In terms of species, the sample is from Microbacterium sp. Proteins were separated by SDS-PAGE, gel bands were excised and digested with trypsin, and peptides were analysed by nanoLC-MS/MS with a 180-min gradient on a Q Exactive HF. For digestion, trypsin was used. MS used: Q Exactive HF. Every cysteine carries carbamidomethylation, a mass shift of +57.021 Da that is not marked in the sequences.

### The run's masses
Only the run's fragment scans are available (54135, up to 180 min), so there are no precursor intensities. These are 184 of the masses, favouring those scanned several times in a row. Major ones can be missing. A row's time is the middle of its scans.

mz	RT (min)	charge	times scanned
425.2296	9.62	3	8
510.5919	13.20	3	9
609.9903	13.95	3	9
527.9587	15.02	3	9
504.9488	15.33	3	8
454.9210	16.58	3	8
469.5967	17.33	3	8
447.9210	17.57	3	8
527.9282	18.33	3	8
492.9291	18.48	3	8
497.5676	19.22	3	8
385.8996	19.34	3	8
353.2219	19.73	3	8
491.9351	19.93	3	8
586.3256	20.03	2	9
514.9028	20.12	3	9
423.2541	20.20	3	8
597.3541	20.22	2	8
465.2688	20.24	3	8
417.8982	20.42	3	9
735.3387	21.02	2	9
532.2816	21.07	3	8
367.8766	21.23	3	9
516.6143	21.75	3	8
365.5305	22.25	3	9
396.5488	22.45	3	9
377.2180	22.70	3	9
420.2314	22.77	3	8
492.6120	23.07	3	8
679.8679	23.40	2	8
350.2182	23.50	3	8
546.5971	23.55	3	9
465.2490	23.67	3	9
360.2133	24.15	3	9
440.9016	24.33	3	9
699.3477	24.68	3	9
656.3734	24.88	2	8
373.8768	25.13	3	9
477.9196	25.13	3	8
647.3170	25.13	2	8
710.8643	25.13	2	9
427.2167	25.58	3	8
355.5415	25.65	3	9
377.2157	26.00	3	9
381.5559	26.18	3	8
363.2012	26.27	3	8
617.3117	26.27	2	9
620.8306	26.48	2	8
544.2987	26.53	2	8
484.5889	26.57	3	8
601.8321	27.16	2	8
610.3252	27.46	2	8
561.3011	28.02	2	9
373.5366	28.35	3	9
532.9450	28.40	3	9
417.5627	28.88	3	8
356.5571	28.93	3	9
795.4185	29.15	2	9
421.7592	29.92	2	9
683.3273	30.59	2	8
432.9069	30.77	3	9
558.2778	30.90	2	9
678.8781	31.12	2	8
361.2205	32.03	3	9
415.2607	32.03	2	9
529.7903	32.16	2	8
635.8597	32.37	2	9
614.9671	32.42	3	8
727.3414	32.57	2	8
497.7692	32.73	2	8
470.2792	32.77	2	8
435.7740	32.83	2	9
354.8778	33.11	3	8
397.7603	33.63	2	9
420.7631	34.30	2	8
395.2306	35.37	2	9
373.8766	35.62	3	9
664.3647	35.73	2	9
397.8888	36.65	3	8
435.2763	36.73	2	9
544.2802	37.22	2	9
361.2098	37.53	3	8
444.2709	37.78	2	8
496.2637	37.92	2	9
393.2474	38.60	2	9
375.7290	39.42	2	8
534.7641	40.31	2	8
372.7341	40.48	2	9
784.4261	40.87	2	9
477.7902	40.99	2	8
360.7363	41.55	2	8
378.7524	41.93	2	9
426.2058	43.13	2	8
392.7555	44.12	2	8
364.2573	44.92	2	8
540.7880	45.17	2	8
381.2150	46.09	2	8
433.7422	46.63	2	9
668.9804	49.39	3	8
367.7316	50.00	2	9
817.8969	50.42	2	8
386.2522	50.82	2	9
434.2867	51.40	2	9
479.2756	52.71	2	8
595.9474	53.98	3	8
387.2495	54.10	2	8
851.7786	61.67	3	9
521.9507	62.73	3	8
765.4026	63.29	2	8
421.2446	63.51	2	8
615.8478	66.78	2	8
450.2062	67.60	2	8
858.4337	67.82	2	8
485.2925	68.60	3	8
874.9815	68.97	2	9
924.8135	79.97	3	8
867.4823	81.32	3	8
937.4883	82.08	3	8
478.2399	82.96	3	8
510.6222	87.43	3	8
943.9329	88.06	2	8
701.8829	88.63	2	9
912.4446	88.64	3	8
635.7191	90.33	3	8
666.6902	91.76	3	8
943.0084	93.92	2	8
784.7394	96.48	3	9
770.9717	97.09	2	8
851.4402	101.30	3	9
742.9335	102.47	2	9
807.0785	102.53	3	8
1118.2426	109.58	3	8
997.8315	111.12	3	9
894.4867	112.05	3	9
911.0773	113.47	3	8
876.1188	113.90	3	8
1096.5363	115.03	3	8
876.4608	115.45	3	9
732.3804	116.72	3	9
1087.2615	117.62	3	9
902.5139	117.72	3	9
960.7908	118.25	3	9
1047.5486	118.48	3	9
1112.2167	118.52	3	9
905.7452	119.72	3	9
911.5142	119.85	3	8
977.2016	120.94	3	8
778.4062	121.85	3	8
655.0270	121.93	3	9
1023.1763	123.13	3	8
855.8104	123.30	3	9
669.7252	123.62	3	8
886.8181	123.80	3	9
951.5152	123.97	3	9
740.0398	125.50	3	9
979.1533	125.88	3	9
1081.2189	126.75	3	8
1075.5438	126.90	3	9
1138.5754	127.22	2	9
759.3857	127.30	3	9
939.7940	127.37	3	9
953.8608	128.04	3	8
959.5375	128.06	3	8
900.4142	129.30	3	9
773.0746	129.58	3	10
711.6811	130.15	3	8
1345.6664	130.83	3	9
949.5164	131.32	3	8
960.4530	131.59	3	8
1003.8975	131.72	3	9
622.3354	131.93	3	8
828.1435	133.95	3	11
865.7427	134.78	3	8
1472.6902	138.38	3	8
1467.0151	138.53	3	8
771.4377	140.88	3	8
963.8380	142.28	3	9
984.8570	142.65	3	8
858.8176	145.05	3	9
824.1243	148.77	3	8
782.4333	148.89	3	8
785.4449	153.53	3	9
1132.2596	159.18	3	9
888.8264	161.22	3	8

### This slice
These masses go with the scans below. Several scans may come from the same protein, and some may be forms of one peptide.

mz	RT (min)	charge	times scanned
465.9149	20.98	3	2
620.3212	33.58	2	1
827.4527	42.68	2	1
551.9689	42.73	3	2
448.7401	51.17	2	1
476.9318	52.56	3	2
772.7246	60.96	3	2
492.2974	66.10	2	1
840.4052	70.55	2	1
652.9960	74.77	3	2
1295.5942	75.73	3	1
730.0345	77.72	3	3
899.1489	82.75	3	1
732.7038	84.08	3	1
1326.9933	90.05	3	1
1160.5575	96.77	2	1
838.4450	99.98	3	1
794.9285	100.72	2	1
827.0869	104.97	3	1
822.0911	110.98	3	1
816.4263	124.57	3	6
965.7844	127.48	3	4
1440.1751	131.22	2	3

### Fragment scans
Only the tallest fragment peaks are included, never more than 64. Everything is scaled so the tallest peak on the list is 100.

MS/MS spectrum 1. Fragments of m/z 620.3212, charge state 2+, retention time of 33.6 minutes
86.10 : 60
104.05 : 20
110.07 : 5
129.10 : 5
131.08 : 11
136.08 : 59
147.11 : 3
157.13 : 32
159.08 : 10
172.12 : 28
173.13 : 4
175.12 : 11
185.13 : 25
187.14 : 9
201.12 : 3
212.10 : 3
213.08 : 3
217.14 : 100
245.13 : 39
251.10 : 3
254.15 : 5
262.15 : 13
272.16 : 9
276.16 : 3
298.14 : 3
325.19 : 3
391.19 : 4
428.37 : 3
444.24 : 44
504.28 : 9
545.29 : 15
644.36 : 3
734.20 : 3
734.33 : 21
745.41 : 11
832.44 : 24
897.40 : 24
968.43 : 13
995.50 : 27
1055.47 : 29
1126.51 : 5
Rank 1: MLYSTVTPAEK
Chance of being right: 99%
Marked peaks: y(1) = 147.11, y(2) = 276.16, y(4) = 444.24, y(5) = 545.29, y(6) = 644.36, y(7) = 745.41, y(8) = 832.44, y(9) = 995.50, b(2) = 245.13, y(1)-H2O = 129.10, a(2) = 217.14, int(TV-CO) = 173.13, int(TV) = 201.12, int(YS) = 251.10, int(PAE) = 298.14, imm(L/I) = 86.10, imm(M) = 104.05, imm(Y) = 136.08
Probably co-isolated: LASAYDDIESR/2 at m/z 620.30, with y(1) = 175.12, b(2) = 185.13, y(2) = 262.15, b(3) = 272.16, y(3) = 391.19, y(4) = 504.28, y(6) = 734.33, y(7) = 897.40, y(8) = 968.43, y(9) = 1055.47

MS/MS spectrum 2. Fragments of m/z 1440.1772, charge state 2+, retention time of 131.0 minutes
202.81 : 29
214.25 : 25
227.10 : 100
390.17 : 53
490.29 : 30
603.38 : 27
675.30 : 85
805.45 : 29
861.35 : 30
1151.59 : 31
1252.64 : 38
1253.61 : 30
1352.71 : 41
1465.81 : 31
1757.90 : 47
Rank 1: MMPEYGLDGEYELVTSSTAAMLTELK
Chance of being right: 60%
Marked peaks: y(4) = 490.29, y(5) = 603.38, y(7) = 805.45, y(11) = 1151.59, y(12) = 1252.64, int(PEY) = 390.17, int(PEYGLD) = 675.30

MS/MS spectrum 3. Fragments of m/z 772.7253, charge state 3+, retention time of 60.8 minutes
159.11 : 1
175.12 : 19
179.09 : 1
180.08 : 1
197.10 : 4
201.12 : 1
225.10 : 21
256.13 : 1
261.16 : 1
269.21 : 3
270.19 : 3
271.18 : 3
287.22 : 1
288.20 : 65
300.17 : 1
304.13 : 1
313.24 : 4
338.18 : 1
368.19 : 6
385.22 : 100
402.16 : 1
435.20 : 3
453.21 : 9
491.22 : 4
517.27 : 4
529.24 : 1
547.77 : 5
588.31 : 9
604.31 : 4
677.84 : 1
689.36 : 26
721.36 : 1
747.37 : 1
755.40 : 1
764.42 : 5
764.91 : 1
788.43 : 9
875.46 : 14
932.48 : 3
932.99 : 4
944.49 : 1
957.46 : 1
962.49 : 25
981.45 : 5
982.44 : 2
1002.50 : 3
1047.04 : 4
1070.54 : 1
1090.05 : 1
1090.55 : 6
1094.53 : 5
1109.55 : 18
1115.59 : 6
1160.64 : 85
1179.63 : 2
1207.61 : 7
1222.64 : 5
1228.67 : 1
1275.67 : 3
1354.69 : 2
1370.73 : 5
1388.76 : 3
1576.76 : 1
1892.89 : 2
Rank 1: HSLDQRDEILFSSVTANDIR
Chance of being right: 99%
Marked peaks: y(1) = 175.12, y(2) = 288.20, y(4) = 517.27, y(5) = 588.31, y(6) = 689.36, y(7) = 788.43, y(8) = 875.46, y(9) = 962.49, y(10) = 1109.55, y(11) = 1222.64, y(16)(2+) = 932.48, y(19)(2+) = 1090.05, b(2) = 225.10, b(3) = 338.18, b(4) = 453.21, b(8) = 981.45, b(8)(2+) = 491.22, b(9) = 1094.53, b(9)(2+) = 547.77, b(10) = 1207.61, b(10)(2+) = 604.31, b(11)(2+) = 677.84, b(12)(2+) = 721.36, y(2)-NH3 = 271.18, y(3)-H2O = 385.22, y(9)-H2O = 944.49, b(4)-H2O = 435.20, a(2) = 197.10, int(SL) = 201.12, int(LF) = 261.16, int(TAND) = 402.16, int(QRDE) = 529.24, y(16)(2+) 13C = 932.99
Probably co-isolated: RLDPSSQFALIAAR/2 at m/z 772.93, with b(2) = 270.19, b(9) = 1002.50, y(11) = 1160.64, b(11) = 1228.67, y(12) = 1275.67, y(13) = 1388.76

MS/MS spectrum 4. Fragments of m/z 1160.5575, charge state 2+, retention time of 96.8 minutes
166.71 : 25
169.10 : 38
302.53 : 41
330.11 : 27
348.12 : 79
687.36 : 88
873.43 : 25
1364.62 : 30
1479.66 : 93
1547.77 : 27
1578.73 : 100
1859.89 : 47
Rank 1: MTDLPAIVDADTGFGEPMNVAR
Chance of being right: 90%
Marked peaks: y(6) = 687.36, y(8) = 873.43, y(13) = 1364.62, y(14) = 1479.66, y(15) = 1578.73, y(18) = 1859.89, b(3) = 348.12, b(3)-H2O = 330.11, int(PA) = 169.10

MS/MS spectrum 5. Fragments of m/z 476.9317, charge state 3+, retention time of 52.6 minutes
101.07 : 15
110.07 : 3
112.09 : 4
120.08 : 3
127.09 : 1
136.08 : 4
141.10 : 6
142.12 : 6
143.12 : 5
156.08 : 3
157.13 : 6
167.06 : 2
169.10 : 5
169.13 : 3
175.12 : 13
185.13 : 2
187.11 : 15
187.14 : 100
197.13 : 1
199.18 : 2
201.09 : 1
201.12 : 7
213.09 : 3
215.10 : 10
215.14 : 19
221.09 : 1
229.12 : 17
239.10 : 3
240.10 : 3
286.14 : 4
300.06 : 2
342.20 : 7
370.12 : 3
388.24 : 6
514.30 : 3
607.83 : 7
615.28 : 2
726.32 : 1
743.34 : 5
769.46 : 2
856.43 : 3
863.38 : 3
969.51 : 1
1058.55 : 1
Rank 1: TIVELLQEDGRR
Chance of being right: 90%
Marked peaks: y(1) = 175.12, y(3) = 388.24, y(10)(2+) = 607.83, b(2) = 215.14, y(5)-NH3 = 615.28, y(6)-NH3 = 743.34, y(7)-NH3 = 856.43, y(8)-NH3 = 969.51, b(2)-H2O = 197.13, a(2) = 187.14, int(VE-CO) = 201.12, int(VE) = 229.12, int(IVE) = 342.20, imm(Q) = 101.07, imm(R-NH3) = 112.09

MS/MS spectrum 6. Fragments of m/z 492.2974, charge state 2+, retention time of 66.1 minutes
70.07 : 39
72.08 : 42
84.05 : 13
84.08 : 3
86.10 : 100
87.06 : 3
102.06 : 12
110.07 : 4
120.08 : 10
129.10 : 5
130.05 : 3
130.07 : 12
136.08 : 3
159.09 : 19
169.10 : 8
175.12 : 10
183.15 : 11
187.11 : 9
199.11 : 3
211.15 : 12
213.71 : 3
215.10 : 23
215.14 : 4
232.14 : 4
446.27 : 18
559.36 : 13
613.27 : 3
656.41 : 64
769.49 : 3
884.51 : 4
Rank 1: VDLPLTIGR
Chance of being right: 99%
Marked peaks: y(1) = 175.12, y(2) = 232.14, y(4) = 446.27, y(5) = 559.36, y(6) = 656.41, y(7) = 769.49, y(8) = 884.51, b(2) = 215.10, a(2) = 187.11, int(LP-CO) = 183.15, int(LP) = 211.15, int(LT) = 215.14, imm(P) = 70.07, imm(V) = 72.08, imm(L/I) = 86.10

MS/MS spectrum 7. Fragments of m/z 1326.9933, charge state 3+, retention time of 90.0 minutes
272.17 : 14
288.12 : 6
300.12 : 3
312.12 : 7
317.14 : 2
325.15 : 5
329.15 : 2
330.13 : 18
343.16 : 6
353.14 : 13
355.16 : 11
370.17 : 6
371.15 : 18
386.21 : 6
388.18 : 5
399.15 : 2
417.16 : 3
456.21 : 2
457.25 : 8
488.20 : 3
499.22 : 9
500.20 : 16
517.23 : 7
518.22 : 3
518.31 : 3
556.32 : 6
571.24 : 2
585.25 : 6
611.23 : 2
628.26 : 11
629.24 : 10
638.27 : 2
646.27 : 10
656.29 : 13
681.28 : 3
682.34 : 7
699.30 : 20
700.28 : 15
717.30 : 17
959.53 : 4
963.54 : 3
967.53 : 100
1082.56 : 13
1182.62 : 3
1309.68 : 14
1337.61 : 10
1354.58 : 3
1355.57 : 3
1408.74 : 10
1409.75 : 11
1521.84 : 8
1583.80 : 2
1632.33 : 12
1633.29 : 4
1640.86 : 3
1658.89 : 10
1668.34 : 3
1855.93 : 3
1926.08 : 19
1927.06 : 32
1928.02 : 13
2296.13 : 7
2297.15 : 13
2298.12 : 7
Rank 1: QTSAEEAPAADTEAPELENVPGIHLVQVDPNSIVANPR
Chance of being right: 90%
Marked peaks: y(2) = 272.17, y(3) = 386.21, y(4) = 457.25, y(5) = 556.32, y(9) = 967.53, y(10) = 1082.56, y(12) = 1309.68, y(13) = 1408.74, y(14) = 1521.84, y(15) = 1658.89, y(18) = 1926.08, y(18)(2+) = 963.54, b(3) = 317.14, b(4) = 388.18, b(5) = 517.23, b(6) = 646.27, b(7) = 717.30, b(3)-NH3 = 300.12, b(4)-H2O = 370.17, b(4)-NH3 = 371.15, b(5)-H2O = 499.22, b(5)-NH3 = 500.20, b(6)-H2O = 628.26, b(6)-NH3 = 629.24, b(7)-H2O = 699.30, b(7)-NH3 = 700.28, b(14)-H2O = 1354.58, b(14)-NH3 = 1355.57, int(SAE) = 288.12, int(AEE-H2O) = 312.12, int(ENV-H2O) = 325.15, int(AEE) = 330.13, int(ENV) = 343.16, int(PAAD) = 355.16, int(SAEE) = 417.16, int(PAADT) = 456.21, int(PGIHL) = 518.31, int(PAADTE) = 585.25, int(PELENV) = 682.34, y(13) 13C = 1409.75

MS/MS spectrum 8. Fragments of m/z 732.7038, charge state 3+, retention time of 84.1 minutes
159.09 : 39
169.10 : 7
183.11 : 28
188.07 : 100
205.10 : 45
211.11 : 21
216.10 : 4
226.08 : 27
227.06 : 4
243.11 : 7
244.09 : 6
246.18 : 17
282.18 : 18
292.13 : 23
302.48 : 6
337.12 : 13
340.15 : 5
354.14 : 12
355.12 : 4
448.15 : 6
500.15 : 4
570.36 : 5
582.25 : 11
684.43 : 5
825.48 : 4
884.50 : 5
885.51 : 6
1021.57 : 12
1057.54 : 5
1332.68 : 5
Rank 1: KLLSQPSASSWFKEEVSSW
Chance of being right: 90%
Marked peaks: y(1) = 205.10, y(2) = 292.13, b(5) = 570.36, b(8) = 825.48, b(12) = 1332.68, imm(W) = 159.09

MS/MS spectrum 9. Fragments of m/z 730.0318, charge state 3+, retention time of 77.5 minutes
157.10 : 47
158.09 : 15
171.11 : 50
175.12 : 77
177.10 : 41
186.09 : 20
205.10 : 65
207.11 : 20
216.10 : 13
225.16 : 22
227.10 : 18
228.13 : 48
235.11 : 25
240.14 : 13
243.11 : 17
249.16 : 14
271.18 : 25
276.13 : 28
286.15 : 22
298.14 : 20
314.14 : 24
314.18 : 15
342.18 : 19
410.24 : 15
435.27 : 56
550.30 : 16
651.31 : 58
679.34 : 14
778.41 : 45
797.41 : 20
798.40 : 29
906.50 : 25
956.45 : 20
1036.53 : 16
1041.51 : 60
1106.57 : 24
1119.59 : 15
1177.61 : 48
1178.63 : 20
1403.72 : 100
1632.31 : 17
Rank 1: GVIGGAGASDPEAAEKVEDLFR
Chance of being right: 90%
Marked peaks: y(1) = 175.12, y(3) = 435.27, y(4) = 550.30, y(5) = 679.34, y(6) = 778.41, y(7) = 906.50, y(10) = 1177.61, y(12) = 1403.72, b(2) = 157.10, y(1)-NH3 = 158.09, int(GGA) = 186.09, int(GAS) = 216.10, int(IGG) = 228.13, int(GGAG) = 243.11, int(PEA) = 298.14

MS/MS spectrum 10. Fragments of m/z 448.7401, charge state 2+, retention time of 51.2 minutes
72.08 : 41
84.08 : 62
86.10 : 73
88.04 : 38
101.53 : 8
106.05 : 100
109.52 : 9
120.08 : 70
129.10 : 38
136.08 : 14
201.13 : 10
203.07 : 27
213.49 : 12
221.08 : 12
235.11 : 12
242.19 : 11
Rank 1: KLSLSFDS
Chance of being right: 90%
Marked peaks: y(1) = 106.05, y(2) = 221.08, b(2) = 242.19, y(1)-H2O = 88.04, y(2)-H2O = 203.07, int(LS) = 201.13, int(SF) = 235.11, imm(K-NH3) = 84.08, imm(L/I) = 86.10, imm(F) = 120.08

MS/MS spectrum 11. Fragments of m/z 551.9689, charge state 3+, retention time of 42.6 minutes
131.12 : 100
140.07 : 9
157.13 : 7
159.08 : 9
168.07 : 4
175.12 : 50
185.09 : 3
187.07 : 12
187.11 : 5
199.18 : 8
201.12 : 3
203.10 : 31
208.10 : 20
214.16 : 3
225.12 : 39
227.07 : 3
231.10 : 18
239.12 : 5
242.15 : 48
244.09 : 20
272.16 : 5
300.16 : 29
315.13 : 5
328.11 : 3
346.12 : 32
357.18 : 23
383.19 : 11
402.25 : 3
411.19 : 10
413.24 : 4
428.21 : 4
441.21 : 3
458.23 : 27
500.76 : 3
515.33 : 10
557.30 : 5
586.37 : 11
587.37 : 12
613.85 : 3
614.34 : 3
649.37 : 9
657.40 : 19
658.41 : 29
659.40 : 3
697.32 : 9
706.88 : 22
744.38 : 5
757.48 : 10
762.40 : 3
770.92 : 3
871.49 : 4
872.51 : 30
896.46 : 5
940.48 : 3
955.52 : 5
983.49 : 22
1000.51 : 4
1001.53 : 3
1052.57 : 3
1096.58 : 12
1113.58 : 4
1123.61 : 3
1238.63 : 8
Rank 1: LQDAIISGELRPGER
Chance of being right: 99%
Marked peaks: y(1) = 175.12, y(4) = 458.23, y(5) = 614.34, y(9) = 1000.51, y(9)(2+) = 500.76, y(10) = 1113.58, y(10)(2+) = 557.30, y(11)(2+) = 613.85, y(12)(2+) = 649.37, y(13)(2+) = 706.88, y(14)(2+) = 770.92, b(2) = 242.15, b(3) = 357.18, b(4) = 428.21, y(4)-NH3 = 441.21, y(8)-NH3 = 896.46, y(9)-NH3 = 983.49, y(10)-NH3 = 1096.58, y(14)-NH3(2+) = 762.40, b(2)-NH3 = 225.12, b(4)-NH3 = 411.19, a(2) = 214.16, int(DAI) = 300.16, int(QDA) = 315.13, int(DAII) = 413.24
Probably co-isolated: TEDVAALVQR/2 at m/z 551.30, with b(2) = 231.10, b(3) = 346.12, y(3) = 402.25, y(4) = 515.33, y(5) = 586.37, y(6) = 657.40

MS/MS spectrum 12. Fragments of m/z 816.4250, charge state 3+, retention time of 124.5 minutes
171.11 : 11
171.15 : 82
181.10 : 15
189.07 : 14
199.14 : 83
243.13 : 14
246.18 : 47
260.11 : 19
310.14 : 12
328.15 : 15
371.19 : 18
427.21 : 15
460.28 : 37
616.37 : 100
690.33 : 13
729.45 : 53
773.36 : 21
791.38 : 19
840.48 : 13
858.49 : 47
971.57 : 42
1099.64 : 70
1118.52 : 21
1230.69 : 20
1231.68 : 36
Rank 1: VVMTGAMTPTEVMGALELGVDVVK
Chance of being right: 99%
Marked peaks: y(2) = 246.18, y(4) = 460.28, y(6) = 616.37, y(7) = 729.45, y(8) = 858.49, y(9) = 971.57, y(11) = 1099.64, y(12) = 1230.69, b(2) = 199.14, b(7) = 690.33, b(8) = 791.38, b(11) = 1118.52, y(8)-H2O = 840.48, b(8)-H2O = 773.36, a(2) = 171.15, int(LG) = 171.11, int(MG) = 189.07, int(LE) = 243.13, int(GAM) = 260.11, int(PTE-H2O) = 310.14, int(PTE) = 328.15, int(GALE) = 371.19

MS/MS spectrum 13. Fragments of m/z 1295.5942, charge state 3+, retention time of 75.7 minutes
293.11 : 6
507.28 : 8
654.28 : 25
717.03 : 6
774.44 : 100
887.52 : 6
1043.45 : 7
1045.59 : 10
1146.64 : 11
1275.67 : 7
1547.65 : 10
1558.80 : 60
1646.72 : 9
Rank 1: SHAKDDPEYDEFLVEEEYEPDAETSAIPAVGTTTK picked at isotope +1
Chance of being right: 90%
Marked peaks: y(5) = 507.28, y(8) = 774.44, y(9) = 887.52, y(11) = 1045.59, y(12) = 1146.64, y(16) = 1558.80, b(6) = 654.28, b(9) = 1043.45, b(13) = 1547.65, b(14) = 1646.72, int(EY) = 293.11

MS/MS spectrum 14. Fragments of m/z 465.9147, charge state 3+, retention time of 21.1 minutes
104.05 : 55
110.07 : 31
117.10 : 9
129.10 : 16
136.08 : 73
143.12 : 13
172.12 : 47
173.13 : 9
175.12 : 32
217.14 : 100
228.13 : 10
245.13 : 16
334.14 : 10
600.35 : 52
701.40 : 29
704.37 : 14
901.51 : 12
Compared with scan 1, this peptide measures about 156.09 Da heavier. Shared peaks include scan 1's b(2). Shifted by that mass: that scan's y(4) to 600.35 (y(5) here), y(5) to 701.40 (y(6) here), y(7) to 901.51 (y(8) here).
Rank 1: MLYSTVTPAEKR
Chance of being right: 90%
Marked peaks: y(1) = 175.12, y(5) = 600.35, y(6) = 701.40, y(8) = 901.51, b(2) = 245.13, a(2) = 217.14, imm(M) = 104.05, imm(Y) = 136.08

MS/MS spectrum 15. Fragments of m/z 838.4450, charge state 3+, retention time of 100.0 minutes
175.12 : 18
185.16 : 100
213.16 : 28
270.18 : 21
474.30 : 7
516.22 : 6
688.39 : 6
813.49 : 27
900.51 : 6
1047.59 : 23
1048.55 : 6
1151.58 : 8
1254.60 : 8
Rank 1: IVGAWNTQRPDLDFSPLEVLSR
Chance of being right: 90%
Marked peaks: y(1) = 175.12, y(4) = 474.30, y(7) = 813.49, y(8) = 900.51, y(9) = 1047.59, b(2) = 213.16, b(3) = 270.18, a(2) = 185.16

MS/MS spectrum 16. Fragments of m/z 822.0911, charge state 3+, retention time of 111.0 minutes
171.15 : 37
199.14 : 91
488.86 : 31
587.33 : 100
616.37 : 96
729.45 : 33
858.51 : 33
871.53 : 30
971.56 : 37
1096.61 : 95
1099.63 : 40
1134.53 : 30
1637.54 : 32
Rank 1: VVMTGAM(ox)TPTEVMGALELGVDVVK picked at isotope +1
Chance of being right: 40%
Other candidates: VVMTGAMTPTEVM(ox)GALELGVDVVK picked at isotope +1 [25%]; VVM(ox)TGAMTPTEVMGALELGVDVVK picked at isotope +1 [20%]
Marked peaks for the leading candidate: y(6) = 616.37, y(7) = 729.45, y(8) = 858.51, y(9) = 971.56, y(11) = 1099.63, b(2) = 199.14, b(11) = 1134.53, a(2) = 171.15

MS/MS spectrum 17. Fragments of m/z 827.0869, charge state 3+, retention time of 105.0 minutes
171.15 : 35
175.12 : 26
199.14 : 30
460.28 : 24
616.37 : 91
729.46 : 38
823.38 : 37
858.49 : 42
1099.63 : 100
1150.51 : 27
Against scan 12, this peptide measures about 31.99 Da heavier. Shared peaks include that scan's b(2), y(4), y(6), y(7), y(8) and y(11). Shifted by that mass: that scan's b(8) to 823.38, b(11) to 1150.51.
Rank 1: VVM(ox)TGAM(ox)TPTEVMGALELGVDVVK
Chance of being right: 75%
Other candidates: VVMTGAM(ox)TPTEVM(ox)GALELGVDVVK [10%]; VVM(ox)TGAMTPTEVM(ox)GALELGVDVVK [5%]
Marked peaks for the leading candidate: y(4) = 460.28, y(6) = 616.37, y(7) = 729.46, y(8) = 858.49, y(11) = 1099.63, b(2) = 199.14, b(8) = 823.38, b(11) = 1150.51, a(2) = 171.15

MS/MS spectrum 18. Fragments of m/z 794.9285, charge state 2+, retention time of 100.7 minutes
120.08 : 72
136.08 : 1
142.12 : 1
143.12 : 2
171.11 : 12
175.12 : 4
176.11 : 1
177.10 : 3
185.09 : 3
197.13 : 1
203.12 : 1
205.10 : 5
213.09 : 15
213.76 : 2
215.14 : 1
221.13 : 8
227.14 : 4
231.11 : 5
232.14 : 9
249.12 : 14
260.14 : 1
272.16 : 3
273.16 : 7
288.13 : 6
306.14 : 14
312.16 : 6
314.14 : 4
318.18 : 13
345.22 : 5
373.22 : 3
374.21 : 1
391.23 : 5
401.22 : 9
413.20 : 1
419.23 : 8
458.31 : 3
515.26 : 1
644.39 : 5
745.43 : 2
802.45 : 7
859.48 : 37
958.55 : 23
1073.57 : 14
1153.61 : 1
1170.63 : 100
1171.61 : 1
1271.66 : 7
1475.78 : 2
Rank 1: IGFTPDVGGTWLLGR
Chance of being right: 99%
Marked peaks: y(1) = 175.12, y(2) = 232.14, y(3) = 345.22, y(4) = 458.31, y(5) = 644.39, y(6) = 745.43, y(7) = 802.45, y(8) = 859.48, y(9) = 958.55, y(10) = 1073.57, y(11) = 1170.63, y(12) = 1271.66, y(14) = 1475.78, b(2) = 171.11, b(3) = 318.18, b(4) = 419.23, y(11)-NH3 = 1153.61, b(4)-H2O = 401.22, a(2) = 143.12, a(4) = 391.23, int(GF-CO) = 177.10, int(PD-CO) = 185.09, int(GF) = 205.10, int(PD) = 213.09, int(FT-CO) = 221.13, int(FT-H2O) = 231.11, int(FT) = 249.12, int(TW-CO) = 260.14, int(TW) = 288.13, int(GFT) = 306.14, int(PDV) = 312.16, int(TPD) = 314.14, int(TPDV) = 413.20, imm(F) = 120.08

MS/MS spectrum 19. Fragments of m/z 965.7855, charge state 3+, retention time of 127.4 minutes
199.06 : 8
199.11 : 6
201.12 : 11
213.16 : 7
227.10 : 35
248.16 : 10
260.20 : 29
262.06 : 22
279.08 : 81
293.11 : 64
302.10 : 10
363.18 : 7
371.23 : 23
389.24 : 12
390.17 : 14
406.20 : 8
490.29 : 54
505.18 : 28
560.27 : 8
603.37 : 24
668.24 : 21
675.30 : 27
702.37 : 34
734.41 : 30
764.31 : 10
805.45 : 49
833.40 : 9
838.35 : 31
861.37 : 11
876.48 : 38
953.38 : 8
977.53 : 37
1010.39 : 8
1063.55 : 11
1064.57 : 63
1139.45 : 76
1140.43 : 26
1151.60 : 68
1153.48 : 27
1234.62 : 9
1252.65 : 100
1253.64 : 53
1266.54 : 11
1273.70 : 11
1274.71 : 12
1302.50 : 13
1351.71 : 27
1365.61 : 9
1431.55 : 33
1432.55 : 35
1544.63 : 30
Rank 1: MM(ox)PEYGLDGEYELVTSSTAAMLTELK
Chance of being right: 55%
Other candidates: M(ox)MPEYGLDGEYELVTSSTAAMLTELK [45%]
Marked peaks for the leading candidate: y(2) = 260.20, y(3) = 389.24, y(4) = 490.29, y(5) = 603.37, y(6) = 734.41, y(7) = 805.45, y(8) = 876.48, y(9) = 977.53, y(10) = 1064.57, y(11) = 1151.60, y(12) = 1252.65, y(13) = 1351.71, b(2) = 279.08, b(4) = 505.18, b(5) = 668.24, b(7) = 838.35, b(8) = 953.38, b(9) = 1010.39, b(10) = 1139.45, b(11) = 1302.50, b(12) = 1431.55, b(13) = 1544.63, y(3)-H2O = 371.23, y(12)-H2O = 1234.62, int(PE-CO) = 199.11, int(VT) = 201.12, int(LV) = 213.16, int(PE) = 227.10, int(EY) = 293.11, int(DGE) = 302.10, int(PEY) = 390.17, int(YEL) = 406.20, int(PEYGL) = 560.27, int(PEYGLD) = 675.30, b(12) 13C = 1432.55

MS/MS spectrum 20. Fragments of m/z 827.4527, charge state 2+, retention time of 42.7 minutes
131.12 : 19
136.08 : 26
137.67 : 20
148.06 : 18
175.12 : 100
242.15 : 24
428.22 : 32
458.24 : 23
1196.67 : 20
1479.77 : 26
The same neutral mass as scan 11, at another charge and at about the same time. Recurring here: that scan's b(2), b(4), y(1) and y(4).
Rank 1: LQDAIISGELRPGER
Chance of being right: 90%
Marked peaks: y(1) = 175.12, y(4) = 458.24, b(2) = 242.15, b(4) = 428.22, b(11) = 1196.67, b(14) = 1479.77

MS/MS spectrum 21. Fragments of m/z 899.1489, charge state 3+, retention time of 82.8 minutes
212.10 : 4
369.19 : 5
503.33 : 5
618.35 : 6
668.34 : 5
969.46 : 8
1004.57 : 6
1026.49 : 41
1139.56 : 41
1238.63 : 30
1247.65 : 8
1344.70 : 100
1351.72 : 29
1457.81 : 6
Rank 1: RPDDLASVDGLVIPGGESSVIDKLSR
Chance of being right: 90%
Marked peaks: y(4) = 503.33, y(5) = 618.35, y(9) = 1004.57, y(12) = 1247.65, y(13) = 1344.70, y(14) = 1457.81, b(3) = 369.19, b(6) = 668.34, b(9) = 969.46, b(10) = 1026.49, b(11) = 1139.56, b(12) = 1238.63, b(13) = 1351.72

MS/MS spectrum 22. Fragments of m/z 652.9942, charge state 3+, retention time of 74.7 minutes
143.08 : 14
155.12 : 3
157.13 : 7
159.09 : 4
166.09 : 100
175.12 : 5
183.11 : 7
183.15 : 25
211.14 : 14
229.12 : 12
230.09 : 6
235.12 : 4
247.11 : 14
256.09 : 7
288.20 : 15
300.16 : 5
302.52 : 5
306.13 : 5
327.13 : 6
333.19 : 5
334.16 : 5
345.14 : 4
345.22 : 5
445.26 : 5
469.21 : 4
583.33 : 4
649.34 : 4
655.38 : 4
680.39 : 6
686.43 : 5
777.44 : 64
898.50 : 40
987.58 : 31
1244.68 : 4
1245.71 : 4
Rank 1: VM(ox)WFVNEHPDLVEGIR
Chance of being right: 90%
Marked peaks: y(1) = 175.12, y(2) = 288.20, y(3) = 345.22, y(8) = 898.50, b(2) = 247.11, b(2)-CH4SO = 183.11, imm(W) = 159.09
Probably co-isolated: AAIDGTAIDAAPLPPHIWK/3 at m/z 653.02, with b(2) = 143.08, y(2) = 333.19, y(5) = 680.39, y(6) = 777.44, y(8) = 987.58, y(11) = 1244.68

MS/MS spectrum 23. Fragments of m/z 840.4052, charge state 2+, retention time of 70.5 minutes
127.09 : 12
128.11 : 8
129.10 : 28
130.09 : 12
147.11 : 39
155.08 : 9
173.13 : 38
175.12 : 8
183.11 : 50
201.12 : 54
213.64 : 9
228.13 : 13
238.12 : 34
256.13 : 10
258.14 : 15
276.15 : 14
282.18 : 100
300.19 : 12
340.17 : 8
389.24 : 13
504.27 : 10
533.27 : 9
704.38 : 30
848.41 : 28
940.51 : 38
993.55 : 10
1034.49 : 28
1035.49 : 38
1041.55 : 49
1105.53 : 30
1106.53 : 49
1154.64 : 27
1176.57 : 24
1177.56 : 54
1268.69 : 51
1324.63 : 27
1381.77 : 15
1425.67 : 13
Rank 1: GPTTFAAWSEVTEQR
Chance of being right: 99%
Marked peaks: y(1) = 175.12, y(4) = 533.27, y(7) = 848.41, y(8) = 1034.49, y(9) = 1105.53, y(10) = 1176.57, b(2) = 155.08, b(3) = 256.13, b(3)-H2O = 238.12, a(2) = 127.09, a(3) = 228.13
Probably co-isolated: VTVLNLTVHSIDIEK/2 at m/z 840.98, with y(1) = 147.11, b(2) = 201.12, y(2) = 276.15, b(3) = 300.19, y(3) = 389.24, y(4) = 504.27, y(6) = 704.38, y(8) = 940.51, y(9) = 1041.55, y(10) = 1154.64, y(12) = 1381.77

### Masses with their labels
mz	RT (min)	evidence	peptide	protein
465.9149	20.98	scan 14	MLYSTVTPAEKR	prpB
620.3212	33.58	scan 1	MLYSTVTPAEK	prpB
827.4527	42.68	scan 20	LQDAIISGELRPGER	-
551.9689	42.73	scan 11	LQDAIISGELRPGER	-
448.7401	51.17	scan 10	KLSLSFDS	MarR family transcriptional regulator (A0ACD4B8U5)
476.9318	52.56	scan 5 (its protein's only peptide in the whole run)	TIVELLQEDGRR	Lrp/AsnC family transcriptional regulator (A0ACD4B331) (rests on one peptide)
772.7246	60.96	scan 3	HSLDQRDEILFSSVTANDIR	-
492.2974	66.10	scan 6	VDLPLTIGR	-
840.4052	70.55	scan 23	GPTTFAAWSEVTEQR	-
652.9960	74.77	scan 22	VM(ox)WFVNEHPDLVEGIR	3-hydroxyisobutyryl-CoA hydrolase (A0A4Y4B730)
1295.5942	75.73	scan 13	SHAKDDPEYDEFLVEEEYEPDAETSAIPAVGTTTK picked at isotope +1	-
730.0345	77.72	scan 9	GVIGGAGASDPEAAEKVEDLFR	-
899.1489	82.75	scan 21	RPDDLASVDGLVIPGGESSVIDKLSR	-
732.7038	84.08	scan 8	KLLSQPSASSWFKEEVSSW	-
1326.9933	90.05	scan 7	QTSAEEAPAADTEAPELENVPGIHLVQVDPNSIVANPR	-
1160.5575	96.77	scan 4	MTDLPAIVDADTGFGEPMNVAR	prpB
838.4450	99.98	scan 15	IVGAWNTQRPDLDFSPLEVLSR	MarR family transcriptional regulator (A0ACD4B8U5)
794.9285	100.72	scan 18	IGFTPDVGGTWLLGR	3-hydroxyisobutyryl-CoA hydrolase (A0A4Y4B730)
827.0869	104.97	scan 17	VVM(ox)TGAM(ox)TPTEVMGALELGVDVVK (site uncertain)	-
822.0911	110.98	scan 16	VVMTGAM(ox)TPTEVMGALELGVDVVK picked at isotope +1 (site uncertain)	-
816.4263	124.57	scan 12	VVMTGAMTPTEVMGALELGVDVVK	-
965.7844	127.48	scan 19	MM(ox)PEYGLDGEYELVTSSTAAMLTELK (site uncertain)	-
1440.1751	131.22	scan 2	MMPEYGLDGEYELVTSSTAAMLTELK (uncertain)	-

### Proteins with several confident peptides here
- Scans 1, 4 and 14: 3 peptides of Methylisocitrate lyase (prpB, A0AAD3ZYM9, Microbacterium maritypicum). These scans cover residues 1-12 and 81-102 of its 300 residues.
- Scans 10 and 15: 2 peptides of MarR family transcriptional regulator (NMQ05_05980, A0ACD4B8U5, Microbacterium maritypicum). These scans cover residues 10-31 and 157-164 of its 164 residues.
- Scans 18 and 22: 2 peptides of 3-hydroxyisobutyryl-CoA hydrolase (MLI01_23410, A0A4Y4B730, Microbacterium maritypicum). These scans cover residues 145-159 and 300-315 of its 353 residues.